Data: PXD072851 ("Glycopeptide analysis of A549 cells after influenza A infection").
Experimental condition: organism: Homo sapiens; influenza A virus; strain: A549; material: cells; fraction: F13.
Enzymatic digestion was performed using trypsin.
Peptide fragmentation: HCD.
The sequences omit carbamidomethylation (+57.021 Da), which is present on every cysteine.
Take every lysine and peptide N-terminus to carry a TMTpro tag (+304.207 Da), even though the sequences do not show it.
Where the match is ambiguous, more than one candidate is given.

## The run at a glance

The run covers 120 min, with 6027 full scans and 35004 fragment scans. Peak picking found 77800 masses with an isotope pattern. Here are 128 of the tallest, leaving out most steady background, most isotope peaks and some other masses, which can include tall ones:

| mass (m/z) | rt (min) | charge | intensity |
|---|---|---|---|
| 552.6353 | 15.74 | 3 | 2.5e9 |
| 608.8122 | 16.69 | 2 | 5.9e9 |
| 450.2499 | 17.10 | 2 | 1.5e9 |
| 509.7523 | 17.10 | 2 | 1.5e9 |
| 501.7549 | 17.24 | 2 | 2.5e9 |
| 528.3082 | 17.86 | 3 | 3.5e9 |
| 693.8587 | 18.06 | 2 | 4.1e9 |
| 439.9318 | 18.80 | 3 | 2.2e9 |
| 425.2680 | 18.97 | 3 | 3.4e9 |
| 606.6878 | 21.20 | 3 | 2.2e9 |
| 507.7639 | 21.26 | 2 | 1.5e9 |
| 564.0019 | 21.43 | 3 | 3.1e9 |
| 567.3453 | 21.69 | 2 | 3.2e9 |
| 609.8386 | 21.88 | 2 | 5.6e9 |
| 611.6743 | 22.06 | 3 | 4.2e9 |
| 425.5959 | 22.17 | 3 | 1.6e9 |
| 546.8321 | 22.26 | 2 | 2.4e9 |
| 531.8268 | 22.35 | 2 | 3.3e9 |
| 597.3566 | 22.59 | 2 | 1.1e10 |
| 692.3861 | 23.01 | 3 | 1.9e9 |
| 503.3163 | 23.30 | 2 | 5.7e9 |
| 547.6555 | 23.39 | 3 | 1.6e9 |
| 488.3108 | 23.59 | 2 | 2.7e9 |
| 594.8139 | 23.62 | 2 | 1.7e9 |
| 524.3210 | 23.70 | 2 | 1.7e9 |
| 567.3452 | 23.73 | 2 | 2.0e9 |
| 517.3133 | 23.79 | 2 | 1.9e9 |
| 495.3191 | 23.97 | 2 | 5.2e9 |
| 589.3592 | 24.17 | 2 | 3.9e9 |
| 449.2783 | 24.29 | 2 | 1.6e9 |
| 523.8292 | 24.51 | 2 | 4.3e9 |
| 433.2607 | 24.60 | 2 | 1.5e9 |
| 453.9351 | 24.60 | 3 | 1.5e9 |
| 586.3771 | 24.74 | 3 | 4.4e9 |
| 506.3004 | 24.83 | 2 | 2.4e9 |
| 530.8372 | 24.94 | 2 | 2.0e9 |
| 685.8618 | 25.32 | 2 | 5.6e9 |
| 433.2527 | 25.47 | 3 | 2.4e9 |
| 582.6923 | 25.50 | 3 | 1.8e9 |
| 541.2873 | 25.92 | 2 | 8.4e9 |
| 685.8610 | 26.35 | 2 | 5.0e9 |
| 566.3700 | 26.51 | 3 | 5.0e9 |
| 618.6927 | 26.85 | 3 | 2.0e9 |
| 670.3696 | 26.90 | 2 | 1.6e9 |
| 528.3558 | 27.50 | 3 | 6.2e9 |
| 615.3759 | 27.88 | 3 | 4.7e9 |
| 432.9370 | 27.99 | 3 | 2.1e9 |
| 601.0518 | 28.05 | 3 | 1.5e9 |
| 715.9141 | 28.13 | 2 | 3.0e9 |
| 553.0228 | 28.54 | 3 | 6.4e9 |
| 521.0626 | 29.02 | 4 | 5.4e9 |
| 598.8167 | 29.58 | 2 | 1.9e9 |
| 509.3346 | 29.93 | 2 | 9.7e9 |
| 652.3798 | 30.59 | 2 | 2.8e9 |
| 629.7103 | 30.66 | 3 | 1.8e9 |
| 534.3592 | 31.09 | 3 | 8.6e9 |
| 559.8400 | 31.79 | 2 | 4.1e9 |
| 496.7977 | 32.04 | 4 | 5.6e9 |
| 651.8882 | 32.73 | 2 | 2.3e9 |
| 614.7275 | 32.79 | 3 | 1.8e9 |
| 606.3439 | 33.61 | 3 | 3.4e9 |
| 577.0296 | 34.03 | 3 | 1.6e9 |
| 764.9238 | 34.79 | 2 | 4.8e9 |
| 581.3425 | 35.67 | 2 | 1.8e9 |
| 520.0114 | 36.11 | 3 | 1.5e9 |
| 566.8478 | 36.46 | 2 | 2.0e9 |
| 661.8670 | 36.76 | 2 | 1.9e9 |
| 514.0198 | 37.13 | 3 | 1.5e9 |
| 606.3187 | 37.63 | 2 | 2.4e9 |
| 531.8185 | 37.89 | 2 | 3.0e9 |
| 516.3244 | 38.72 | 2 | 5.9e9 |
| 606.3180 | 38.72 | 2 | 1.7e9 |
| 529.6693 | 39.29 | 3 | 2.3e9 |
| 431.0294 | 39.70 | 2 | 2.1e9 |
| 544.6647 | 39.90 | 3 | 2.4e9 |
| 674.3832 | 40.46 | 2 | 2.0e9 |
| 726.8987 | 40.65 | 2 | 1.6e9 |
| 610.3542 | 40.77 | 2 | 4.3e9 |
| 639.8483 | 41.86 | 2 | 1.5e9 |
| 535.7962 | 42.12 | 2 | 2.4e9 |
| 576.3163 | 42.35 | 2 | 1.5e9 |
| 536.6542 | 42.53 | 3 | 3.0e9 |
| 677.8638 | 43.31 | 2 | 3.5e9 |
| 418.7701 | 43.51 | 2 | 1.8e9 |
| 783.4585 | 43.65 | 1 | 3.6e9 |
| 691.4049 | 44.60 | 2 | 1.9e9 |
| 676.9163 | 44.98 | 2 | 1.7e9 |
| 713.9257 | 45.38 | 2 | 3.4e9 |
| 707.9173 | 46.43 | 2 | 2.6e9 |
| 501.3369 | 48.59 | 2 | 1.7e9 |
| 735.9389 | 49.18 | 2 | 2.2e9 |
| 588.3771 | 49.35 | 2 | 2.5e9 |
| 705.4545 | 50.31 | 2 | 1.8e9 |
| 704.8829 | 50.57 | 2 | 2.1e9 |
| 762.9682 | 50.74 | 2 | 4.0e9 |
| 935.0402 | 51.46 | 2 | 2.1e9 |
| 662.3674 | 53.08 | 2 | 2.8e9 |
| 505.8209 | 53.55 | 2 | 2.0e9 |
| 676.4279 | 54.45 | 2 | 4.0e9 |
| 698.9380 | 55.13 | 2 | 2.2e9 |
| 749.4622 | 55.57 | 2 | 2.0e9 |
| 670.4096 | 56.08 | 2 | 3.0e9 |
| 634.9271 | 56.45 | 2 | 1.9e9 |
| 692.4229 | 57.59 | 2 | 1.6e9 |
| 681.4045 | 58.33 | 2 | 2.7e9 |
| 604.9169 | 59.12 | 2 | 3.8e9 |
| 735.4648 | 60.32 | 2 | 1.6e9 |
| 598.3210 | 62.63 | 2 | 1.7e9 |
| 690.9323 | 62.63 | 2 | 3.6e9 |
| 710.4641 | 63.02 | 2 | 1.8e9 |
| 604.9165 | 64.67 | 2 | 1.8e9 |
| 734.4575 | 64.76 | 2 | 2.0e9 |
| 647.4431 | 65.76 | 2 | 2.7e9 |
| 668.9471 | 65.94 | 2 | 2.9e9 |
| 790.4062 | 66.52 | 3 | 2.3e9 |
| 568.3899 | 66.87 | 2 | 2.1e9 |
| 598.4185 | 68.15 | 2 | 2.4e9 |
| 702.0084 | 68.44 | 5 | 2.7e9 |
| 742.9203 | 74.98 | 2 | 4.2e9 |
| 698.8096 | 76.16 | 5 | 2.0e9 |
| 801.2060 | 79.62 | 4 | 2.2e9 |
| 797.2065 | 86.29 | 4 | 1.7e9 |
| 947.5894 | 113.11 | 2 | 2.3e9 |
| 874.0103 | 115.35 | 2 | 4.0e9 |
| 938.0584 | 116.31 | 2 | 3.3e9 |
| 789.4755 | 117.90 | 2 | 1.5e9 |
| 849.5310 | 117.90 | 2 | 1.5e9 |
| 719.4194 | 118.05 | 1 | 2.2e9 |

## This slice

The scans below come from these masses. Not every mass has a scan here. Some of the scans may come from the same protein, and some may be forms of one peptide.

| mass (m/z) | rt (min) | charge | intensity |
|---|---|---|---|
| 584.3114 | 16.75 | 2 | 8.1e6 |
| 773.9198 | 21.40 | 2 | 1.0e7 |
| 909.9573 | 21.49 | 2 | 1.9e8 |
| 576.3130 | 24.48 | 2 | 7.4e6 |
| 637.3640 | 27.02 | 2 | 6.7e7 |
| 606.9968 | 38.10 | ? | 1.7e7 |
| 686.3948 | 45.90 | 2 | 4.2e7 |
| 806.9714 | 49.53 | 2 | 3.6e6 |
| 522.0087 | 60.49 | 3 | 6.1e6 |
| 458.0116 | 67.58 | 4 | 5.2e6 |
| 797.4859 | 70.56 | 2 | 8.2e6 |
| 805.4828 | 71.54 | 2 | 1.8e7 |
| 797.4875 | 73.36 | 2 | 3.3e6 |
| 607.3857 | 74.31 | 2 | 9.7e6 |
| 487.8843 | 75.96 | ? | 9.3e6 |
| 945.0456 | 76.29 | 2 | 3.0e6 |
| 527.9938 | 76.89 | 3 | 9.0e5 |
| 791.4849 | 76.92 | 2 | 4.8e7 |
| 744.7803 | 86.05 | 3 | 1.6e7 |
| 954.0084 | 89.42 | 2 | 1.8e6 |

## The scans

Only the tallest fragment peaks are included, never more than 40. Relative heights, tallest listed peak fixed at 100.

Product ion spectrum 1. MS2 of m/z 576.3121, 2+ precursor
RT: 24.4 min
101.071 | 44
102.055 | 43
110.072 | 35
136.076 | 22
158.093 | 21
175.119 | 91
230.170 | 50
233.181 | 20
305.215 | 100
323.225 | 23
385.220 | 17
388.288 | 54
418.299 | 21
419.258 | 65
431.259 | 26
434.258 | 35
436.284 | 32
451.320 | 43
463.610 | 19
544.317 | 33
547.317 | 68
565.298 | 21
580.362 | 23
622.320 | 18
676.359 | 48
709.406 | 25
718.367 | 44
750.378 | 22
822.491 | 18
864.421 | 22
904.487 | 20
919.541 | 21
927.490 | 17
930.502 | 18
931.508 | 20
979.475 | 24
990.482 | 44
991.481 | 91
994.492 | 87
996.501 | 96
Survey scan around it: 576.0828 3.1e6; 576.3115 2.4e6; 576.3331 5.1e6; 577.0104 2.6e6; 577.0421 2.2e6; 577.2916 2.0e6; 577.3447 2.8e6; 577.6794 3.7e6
Fragment annotation:
mz,ion
305.215,tag ion
175.119,y1+
101.071,immonium Q
718.367,y6+
102.055,immonium E
434.258,b1+
750.378,b4+
864.421,b5+
565.298,b2+
158.093,y1-NH3+
622.320,b3+
385.220,y3-NH3+
Possible identities: {"EMGQNLR": "99%"}

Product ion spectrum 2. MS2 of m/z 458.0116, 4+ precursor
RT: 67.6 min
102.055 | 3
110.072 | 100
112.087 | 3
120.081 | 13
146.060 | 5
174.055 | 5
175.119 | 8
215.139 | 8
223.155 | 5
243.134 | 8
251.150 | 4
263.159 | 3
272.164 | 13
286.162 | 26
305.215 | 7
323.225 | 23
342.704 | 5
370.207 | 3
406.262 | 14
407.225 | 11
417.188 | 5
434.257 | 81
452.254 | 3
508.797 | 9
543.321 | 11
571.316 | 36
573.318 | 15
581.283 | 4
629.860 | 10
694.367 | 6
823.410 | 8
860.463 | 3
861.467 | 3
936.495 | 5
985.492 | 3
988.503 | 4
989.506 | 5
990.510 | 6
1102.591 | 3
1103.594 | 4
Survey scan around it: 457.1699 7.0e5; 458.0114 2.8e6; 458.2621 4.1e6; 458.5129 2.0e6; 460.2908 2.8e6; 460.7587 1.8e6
Fragment annotation:
mz,ion
110.072,immonium H
434.257,b1+
571.316,b2+
286.162,b2++
573.318,y9++
406.262,a1+
543.321,a2+
407.225,b4++
629.860,y10++
508.797,y8++
215.139,int. LE-CO
243.134,int. LE
175.119,y1+
305.215,tag ion
342.704,b3++
223.155,int. HL-CO
251.150,int. HL
102.055,immonium E
112.087,immonium R-NH3
Possible identities: {"EHLEERLLQTTR": "90%"}

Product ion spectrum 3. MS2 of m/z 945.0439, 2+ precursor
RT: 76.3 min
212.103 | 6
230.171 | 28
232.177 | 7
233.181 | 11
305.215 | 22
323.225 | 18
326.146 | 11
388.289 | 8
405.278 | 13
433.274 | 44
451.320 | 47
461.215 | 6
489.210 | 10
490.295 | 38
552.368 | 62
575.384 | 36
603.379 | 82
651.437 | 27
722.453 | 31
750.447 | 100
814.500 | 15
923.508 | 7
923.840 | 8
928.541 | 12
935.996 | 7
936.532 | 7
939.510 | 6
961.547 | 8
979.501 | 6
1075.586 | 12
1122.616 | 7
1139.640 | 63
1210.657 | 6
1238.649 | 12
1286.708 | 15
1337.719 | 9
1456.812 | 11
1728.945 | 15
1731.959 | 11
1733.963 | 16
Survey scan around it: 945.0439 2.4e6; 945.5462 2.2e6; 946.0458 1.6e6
Fragment annotation:
mz,ion
750.447,b4+
603.379,b3+
1139.640,y7+
552.368,y2+
451.320,y1+
433.274,b1+
490.295,b2+
575.384,a3+
722.453,a4+
651.437,y3+
305.215,tag ion
814.500,y4+
1286.708,y8+
405.278,a1+
1238.649,b8+
928.541,y5+
1075.586,b7+
326.146,int. PNN
1456.812,y10+
489.210,int. PNNY
1337.719,b9+
961.547,b6+
1122.616,y7-NH3+
936.532,precursor-NH3++
1210.657,a8+
212.103,int. PN
Possible identities: {"QGLFPNNYVTK": "99%"}

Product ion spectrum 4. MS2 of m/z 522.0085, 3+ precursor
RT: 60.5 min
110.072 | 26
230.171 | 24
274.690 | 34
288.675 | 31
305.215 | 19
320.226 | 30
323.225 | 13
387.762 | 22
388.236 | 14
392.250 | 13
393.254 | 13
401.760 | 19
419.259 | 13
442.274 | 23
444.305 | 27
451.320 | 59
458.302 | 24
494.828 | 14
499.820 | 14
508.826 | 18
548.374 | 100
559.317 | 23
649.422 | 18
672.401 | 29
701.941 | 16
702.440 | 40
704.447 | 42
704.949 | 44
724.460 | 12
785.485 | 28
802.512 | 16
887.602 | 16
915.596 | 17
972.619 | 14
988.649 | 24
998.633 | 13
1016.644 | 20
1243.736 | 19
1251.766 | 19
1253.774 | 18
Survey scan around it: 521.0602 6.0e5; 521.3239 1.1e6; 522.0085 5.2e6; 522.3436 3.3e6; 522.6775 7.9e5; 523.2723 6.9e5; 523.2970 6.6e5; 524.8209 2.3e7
Fragment annotation:
mz,ion
548.374,y2+
451.320,y1+
274.690,y2++
288.675,b2++
672.401,b3-NH3+
785.485,b4-NH3+
458.302,b5++
988.649,a6+
559.317,b2-NH3+
1016.644,b6+
305.215,tag ion
401.760,b4++
508.826,b6++
649.422,y3+
915.596,b5+
802.512,b4+
887.602,a5+
499.820,b6-H2O++
998.633,b6-H2O+
Possible identities: {"RDLLLTPK": "75%", "RDLILTPK": "20%"}
The I/L forms fit the peaks equally well.

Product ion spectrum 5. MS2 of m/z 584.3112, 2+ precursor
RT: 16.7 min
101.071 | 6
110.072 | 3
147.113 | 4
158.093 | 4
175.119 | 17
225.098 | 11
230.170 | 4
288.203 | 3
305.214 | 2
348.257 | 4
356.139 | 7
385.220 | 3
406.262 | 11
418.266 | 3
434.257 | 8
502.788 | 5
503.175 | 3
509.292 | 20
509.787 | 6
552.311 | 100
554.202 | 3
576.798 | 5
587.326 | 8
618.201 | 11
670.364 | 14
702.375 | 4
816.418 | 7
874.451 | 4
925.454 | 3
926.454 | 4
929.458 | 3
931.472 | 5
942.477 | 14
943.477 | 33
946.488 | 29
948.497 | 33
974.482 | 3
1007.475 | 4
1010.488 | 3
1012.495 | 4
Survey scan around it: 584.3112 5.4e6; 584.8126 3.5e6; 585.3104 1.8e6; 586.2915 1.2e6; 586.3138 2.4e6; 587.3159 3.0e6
Fragment annotation:
mz,ion
552.311,precursor-CH4SO++
175.119,y1+
670.364,y6-CH4SO+
406.262,a1+
434.257,b1+
587.326,y5+
816.418,b5-CH4SO+
101.071,immonium Q
702.375,b4-CH4SO+
158.093,y1-NH3+
385.220,y3-NH3+
288.203,y2+
305.214,tag ion
Possible identities: {"EM[Oxidation]GQNLR": "90%"}

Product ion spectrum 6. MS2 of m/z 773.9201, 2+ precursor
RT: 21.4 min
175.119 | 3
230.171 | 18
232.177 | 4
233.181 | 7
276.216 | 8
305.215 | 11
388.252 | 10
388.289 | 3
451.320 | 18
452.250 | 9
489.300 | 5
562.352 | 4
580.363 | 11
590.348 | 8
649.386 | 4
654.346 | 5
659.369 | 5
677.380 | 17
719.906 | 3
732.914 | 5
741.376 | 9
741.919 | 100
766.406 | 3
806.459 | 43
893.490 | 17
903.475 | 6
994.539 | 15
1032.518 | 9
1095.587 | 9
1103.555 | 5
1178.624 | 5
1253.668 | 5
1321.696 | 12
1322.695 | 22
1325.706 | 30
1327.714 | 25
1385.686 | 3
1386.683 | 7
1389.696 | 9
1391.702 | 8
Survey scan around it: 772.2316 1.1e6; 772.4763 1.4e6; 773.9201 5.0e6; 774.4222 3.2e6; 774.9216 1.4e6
Fragment annotation:
mz,ion
741.919,precursor-CH4SO++
806.459,y4+
451.320,y1+
893.490,y5+
677.380,b4-CH4SO+
994.539,y6+
305.215,tag ion
580.363,y2+
1095.587,y7+
741.376,b4+
1032.518,b7-CH4SO+
452.250,b1+
590.348,b3-CH4SO+
903.475,b6-CH4SO+
654.346,b3+
489.300,b2-CH4SO+
562.352,y2-H2O+
Possible identities: {"M[Oxidation]TTSPEEK": "99%"}

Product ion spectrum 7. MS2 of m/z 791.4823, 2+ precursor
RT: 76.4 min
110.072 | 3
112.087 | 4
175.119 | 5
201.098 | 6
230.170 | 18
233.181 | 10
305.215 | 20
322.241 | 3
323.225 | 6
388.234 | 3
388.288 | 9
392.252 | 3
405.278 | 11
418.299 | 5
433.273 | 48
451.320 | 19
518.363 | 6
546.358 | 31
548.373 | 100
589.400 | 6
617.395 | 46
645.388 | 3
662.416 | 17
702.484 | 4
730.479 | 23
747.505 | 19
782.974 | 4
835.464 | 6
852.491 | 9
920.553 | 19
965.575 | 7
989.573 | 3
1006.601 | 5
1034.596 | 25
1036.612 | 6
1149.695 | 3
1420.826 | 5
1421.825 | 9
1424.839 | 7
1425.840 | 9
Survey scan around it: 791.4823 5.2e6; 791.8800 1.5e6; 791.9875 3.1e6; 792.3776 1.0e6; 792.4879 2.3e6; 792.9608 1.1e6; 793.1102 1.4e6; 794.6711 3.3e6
Fragment annotation:
mz,ion
548.373,y2+
433.273,b1+
617.395,b3+
546.358,b2+
1034.596,b6+
730.479,b4+
305.215,tag ion
920.553,b5+
451.320,y1+
662.416,y3+
405.278,a1+
852.491,y4+
965.575,y5+
518.363,a2+
835.464,y4-NH3+
1036.612,y6+
589.400,a3+
1006.601,a6+
702.484,a4+
782.974,precursor-NH3++
1149.695,y7+
645.388,y3-NH3+
Possible identities: {"QLALW[Trp->Kynurenin]NPK": "90%"}

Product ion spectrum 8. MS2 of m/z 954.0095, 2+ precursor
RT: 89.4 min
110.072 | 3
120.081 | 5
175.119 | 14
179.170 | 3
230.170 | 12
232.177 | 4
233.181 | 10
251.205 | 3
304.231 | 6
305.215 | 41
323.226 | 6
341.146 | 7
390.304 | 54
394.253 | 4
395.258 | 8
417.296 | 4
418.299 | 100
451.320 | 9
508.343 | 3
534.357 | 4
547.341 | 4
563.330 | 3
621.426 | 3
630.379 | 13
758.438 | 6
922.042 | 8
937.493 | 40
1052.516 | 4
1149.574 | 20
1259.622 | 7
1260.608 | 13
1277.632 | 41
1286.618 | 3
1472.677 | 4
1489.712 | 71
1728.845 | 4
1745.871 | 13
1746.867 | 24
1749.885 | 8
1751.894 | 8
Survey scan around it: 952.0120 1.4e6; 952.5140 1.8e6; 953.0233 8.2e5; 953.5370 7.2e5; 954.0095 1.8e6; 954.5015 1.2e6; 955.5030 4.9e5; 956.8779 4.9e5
Fragment annotation:
mz,ion
418.299,b1+
1489.712,y12+
390.304,a1+
305.215,tag ion
1277.632,y10+
937.493,y7+
1149.574,y9+
175.119,y1+
1260.608,y10-NH3+
630.379,b3+
341.146,int. PDQ
1259.622,y10-H2O+
758.438,b4+
120.081,immonium F
1052.516,y8+
1472.677,y12-NH3+
563.330,y4+
Possible identities: {"IPDQPDTLCFQIR": "99%"}

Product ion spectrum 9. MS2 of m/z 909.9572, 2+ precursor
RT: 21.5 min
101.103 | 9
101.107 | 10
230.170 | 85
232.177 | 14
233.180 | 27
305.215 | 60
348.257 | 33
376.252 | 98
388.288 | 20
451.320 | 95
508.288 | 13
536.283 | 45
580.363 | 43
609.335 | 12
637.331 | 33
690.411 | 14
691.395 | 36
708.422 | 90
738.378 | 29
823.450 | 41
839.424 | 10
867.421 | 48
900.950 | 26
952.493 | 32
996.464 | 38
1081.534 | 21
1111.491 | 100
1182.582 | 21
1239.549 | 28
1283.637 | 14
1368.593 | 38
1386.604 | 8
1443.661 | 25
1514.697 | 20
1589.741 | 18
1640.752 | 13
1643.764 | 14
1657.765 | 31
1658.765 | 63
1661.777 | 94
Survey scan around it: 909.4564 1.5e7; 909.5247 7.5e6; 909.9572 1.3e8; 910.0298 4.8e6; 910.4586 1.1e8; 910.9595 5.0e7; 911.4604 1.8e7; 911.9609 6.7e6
Fragment annotation:
mz,ion
1111.491,b7+
376.252,b1+
451.320,y1+
708.422,y3+
305.215,tag ion
867.421,b5+
536.283,b2+
580.363,y2+
823.450,y4+
996.464,b6+
1368.593,b9+
691.395,y3-NH3+
637.331,b3+
348.257,a1+
952.493,y5+
738.378,b4+
1239.549,b8+
900.950,precursor-H2O++
1443.661,y9+
1081.534,y6+
1182.582,y7+
690.411,y3-H2O+
1283.637,y8+
508.288,a2+
609.335,a3+
839.424,a5+
Possible identities: {"ACTTEEDQEK": "99%"}

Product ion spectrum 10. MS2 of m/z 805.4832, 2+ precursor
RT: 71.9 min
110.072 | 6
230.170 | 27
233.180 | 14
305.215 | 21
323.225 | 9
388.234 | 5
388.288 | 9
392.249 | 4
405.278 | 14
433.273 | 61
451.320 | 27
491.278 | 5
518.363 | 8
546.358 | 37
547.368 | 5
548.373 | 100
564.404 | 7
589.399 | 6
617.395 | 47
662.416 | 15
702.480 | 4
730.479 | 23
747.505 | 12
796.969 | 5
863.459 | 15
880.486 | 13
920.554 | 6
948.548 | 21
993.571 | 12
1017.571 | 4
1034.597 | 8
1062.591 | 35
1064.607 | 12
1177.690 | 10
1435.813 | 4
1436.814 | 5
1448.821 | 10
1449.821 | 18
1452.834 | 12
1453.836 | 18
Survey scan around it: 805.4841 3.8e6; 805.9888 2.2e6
Compared with scan 7, the neutral mass is about 28.00 Da heavier. The peaks in common include that scan's b1+, b2+, b3+, b4+, y1+, y2+ and y3+. Shifted by that mass: scan 7's b5+ to 948.548, b6+ to 1062.591, y4+ to 880.486, y5+ to 993.571, y6+ to 1064.607.
Fragment annotation:
mz,ion
548.373,y2+
433.273,b1+
617.395,b3+
546.358,b2+
1062.591,b6+
451.320,y1+
730.479,b4+
305.215,tag ion
948.548,b5+
662.416,y3+
863.459,y4-NH3+
405.278,a1+
880.486,y4+
1064.607,y6+
993.571,y5+
1177.690,y7+
1034.597,a6+
518.363,a2+
589.399,a3+
920.554,a5+
796.969,precursor-NH3++
702.480,a4+
Possible identities: {"QLALW[Dioxidation]NPK": "90%"}

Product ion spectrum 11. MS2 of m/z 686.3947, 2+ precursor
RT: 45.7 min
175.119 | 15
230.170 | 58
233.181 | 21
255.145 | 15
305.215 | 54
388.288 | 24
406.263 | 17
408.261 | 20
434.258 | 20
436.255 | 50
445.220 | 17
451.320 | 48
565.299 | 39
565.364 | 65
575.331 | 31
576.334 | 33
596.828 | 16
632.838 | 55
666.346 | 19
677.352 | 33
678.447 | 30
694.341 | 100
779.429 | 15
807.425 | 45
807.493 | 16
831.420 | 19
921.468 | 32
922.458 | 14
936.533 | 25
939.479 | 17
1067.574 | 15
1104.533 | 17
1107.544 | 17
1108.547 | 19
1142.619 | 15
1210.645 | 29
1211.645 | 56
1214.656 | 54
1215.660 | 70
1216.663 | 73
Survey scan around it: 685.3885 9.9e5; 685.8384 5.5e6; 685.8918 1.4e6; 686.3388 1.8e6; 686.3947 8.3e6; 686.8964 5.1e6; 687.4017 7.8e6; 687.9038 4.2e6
Fragment annotation: none
Possible identities: unknown

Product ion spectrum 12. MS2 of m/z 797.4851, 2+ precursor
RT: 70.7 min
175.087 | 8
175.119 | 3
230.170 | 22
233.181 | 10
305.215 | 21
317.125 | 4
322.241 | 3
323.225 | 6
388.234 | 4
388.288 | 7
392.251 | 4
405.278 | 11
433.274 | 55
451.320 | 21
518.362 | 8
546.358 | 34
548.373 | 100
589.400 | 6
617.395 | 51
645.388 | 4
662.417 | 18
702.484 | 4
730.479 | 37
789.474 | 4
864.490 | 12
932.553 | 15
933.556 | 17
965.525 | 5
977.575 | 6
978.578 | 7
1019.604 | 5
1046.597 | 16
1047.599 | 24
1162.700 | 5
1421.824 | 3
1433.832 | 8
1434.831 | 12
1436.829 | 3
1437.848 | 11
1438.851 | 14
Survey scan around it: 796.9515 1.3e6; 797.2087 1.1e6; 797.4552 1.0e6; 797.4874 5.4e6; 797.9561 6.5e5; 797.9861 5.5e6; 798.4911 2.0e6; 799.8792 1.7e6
Compared with scan 7, the neutral mass is about 12.01 Da heavier. Shared peaks include scan 7's b1+, b2+, b3+, b4+, y1+, y2+ and y3+. Moved by the same mass: scan 7's b5+ to 932.553, b6+ to 1046.597, y4+ to 864.490, y5+ to 977.575.
Fragment annotation:
mz,ion
548.373,y2+
433.274,b1+
617.395,b3+
730.479,b4+
546.358,b2+
305.215,tag ion
451.320,y1+
662.417,y3+
933.556,b5+ 13C
1046.597,b6+
932.553,b5+
864.490,y4+
405.278,a1+
518.362,a2+
978.578,y5+ 13C
977.575,y5+
589.400,a3+
702.484,a4+
645.388,y3-NH3+
317.125,int. W[Oxidation]N
Possible identities: {"QLALW[Oxidation]NPK": "90%"}

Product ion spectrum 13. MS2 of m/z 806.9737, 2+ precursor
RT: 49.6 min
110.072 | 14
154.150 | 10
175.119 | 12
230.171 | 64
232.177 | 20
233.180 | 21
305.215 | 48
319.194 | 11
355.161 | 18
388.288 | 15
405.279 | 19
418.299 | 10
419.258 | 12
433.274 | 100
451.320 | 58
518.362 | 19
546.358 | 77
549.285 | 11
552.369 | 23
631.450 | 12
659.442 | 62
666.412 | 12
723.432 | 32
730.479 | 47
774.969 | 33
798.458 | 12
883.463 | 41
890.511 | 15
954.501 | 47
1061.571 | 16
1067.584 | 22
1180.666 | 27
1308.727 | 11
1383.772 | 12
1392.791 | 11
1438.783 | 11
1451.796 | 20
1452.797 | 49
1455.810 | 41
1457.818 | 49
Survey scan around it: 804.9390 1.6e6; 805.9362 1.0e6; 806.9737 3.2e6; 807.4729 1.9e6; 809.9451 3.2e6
Fragment annotation:
mz,ion
433.274,b1+
546.358,b2+
659.442,b3+
451.320,y1+
305.215,tag ion
954.501,y6+
730.479,b4+
883.463,y5+
723.432,y4+
1180.666,y8+
552.369,y2+
1067.584,y7+
518.362,a2+
405.279,a1+
1061.571,b7+
890.511,b5+
666.412,y3+
798.458,precursor-NH3++
631.450,a3+
Possible identities: {"QLLACGNTK": "99%"}

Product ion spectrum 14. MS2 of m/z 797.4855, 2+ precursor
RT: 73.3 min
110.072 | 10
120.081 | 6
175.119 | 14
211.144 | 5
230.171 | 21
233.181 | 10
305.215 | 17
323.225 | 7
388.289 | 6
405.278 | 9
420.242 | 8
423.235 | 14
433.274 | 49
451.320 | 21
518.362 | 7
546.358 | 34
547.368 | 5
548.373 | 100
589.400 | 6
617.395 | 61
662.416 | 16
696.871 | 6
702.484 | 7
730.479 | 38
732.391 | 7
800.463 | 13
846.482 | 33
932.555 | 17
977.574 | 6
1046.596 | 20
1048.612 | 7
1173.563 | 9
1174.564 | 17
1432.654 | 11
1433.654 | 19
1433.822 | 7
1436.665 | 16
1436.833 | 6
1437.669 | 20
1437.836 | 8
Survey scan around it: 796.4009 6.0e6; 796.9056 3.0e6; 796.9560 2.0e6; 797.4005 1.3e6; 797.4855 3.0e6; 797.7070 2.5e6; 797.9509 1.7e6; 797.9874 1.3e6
The same precursor as scan 12, but 3 min later. Shared peaks include scan 12's b3+, b4+, b5+, b6+, y1+, y2+, y3+ and y5+.
Fragment annotation:
mz,ion
548.373,y2+
617.395,b3+
433.274,b1+
730.479,b4+
546.358,b2+
846.482,y4-H2O+
451.320,y1+
1046.596,b6+
305.215,tag ion
932.555,b5+
662.416,y3+
405.278,a1+
702.484,a4+
518.362,a2+
1048.612,y6+
589.400,a3+
977.574,y5+
Possible identities: {"QLALW[Oxidation]NPK": "90%"}

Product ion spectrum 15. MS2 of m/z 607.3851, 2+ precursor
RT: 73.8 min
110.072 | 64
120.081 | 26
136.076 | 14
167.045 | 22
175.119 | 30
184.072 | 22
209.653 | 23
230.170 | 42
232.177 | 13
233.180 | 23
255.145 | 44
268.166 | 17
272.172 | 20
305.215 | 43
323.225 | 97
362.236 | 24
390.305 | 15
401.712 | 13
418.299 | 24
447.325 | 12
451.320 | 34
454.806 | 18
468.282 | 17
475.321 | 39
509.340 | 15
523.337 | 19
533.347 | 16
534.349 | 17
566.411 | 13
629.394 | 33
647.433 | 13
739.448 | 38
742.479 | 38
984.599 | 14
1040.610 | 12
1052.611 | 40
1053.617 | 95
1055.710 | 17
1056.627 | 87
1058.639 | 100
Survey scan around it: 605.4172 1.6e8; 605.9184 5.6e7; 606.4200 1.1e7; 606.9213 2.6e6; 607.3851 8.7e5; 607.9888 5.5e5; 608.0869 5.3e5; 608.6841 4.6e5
Fragment annotation:
mz,ion
255.145,y2-NH3+
305.215,tag ion
475.321,b2+
739.448,y7+
742.479,b5+
629.394,b4+
175.119,y1+
362.236,b1+
272.172,y2+
268.166,int. LPG
468.282,int. PGLLS
447.325,a2+
Possible identities: {"GLPGLLSPR": "99%"}

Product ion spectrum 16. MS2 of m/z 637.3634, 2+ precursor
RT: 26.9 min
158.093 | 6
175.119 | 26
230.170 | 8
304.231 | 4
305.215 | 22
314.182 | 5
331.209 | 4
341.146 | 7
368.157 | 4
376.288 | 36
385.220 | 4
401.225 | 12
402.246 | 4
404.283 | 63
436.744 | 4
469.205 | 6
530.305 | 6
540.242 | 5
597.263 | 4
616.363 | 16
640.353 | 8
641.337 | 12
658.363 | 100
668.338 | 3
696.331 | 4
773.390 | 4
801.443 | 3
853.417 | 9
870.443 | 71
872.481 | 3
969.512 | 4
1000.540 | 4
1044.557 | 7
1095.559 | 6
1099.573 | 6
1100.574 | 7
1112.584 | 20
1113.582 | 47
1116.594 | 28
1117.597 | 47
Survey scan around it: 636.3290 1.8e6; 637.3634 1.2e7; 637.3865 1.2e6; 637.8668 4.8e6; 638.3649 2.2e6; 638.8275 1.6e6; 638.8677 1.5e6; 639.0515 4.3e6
Fragment annotation:
mz,ion
658.363,y7+
870.443,y9+
404.283,b1+
376.288,a1+
175.119,y1+
305.215,tag ion
616.363,b3+
641.337,y7-NH3+
853.417,y9-NH3+
341.146,int. PDQ
530.305,y6+
158.093,y1-NH3+
469.205,int. PDQGA
314.182,y3-NH3+
540.242,int. PDQGAA
385.220,y4-NH3+
1000.540,b8+
402.246,y4+
331.209,y3+
773.390,y8+
872.481,b6+
801.443,b5+
Possible identities: {"VPDQGAAGVR": "99%"}

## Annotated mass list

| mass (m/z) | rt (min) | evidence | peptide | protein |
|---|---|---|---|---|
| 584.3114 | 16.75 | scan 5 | EM[Oxidation]GQNLR | MTUS1 |
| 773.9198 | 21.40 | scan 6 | M[Oxidation]TTSPEEK | GMPS |
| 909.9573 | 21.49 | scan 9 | ACTTEEDQEK | GMPS |
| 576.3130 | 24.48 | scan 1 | EMGQNLR | MTUS1 |
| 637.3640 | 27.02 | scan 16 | VPDQGAAGVR | MYO1E |
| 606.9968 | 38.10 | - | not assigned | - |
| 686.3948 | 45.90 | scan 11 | not assigned | - |
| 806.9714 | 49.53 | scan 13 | QLLACGNTK | MTUS1 |
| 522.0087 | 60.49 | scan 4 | RDLLLTPK (I or L uncertain) | MYO1E (or a close relative) |
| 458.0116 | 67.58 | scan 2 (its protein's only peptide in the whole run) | EHLEERLLQTTR | LMNTD2 (rests on one peptide) |
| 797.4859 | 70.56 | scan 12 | QLALW[Oxidation]NPK | CORO1C |
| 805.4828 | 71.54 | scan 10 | QLALW[Dioxidation]NPK | CORO1C |
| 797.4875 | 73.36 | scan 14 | QLALW[Oxidation]NPK | CORO1C |
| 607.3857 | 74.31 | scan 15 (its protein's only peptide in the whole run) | GLPGLLSPR | HPS6 (rests on one peptide) |
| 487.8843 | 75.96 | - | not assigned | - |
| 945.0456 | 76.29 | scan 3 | QGLFPNNYVTK | MYO1E |
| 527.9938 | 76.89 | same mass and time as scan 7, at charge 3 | QLALW[Trp->Kynurenin]NPK | CORO1C |
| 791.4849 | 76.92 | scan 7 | QLALW[Trp->Kynurenin]NPK | CORO1C |
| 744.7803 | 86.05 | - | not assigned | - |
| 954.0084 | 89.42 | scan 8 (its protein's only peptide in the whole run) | IPDQPDTLCFQIR | PREX1 (rests on one peptide) |

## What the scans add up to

- Scans 1, 5 and 13: 2 peptides of Microtubule-associated tumor suppressor 1 (MTUS1, Q9ULD2). These scans cover residues 332-338 and 924-932 of its 1270 residues.
- Scans 3, 4 and 16: 3 peptides of Unconventional myosin-Ie (MYO1E, Q12965). These scans cover residues 782-789, 1020-1029 and 1097-1107 of its 1108 residues. 1 of the peptides could also come from a close relative.
- Scans 6 and 9: 2 peptides of GMP synthase [glutamine-hydrolyzing] (GMPS, P49915). These scans cover residues 329-336 and 488-497 of its 693 residues.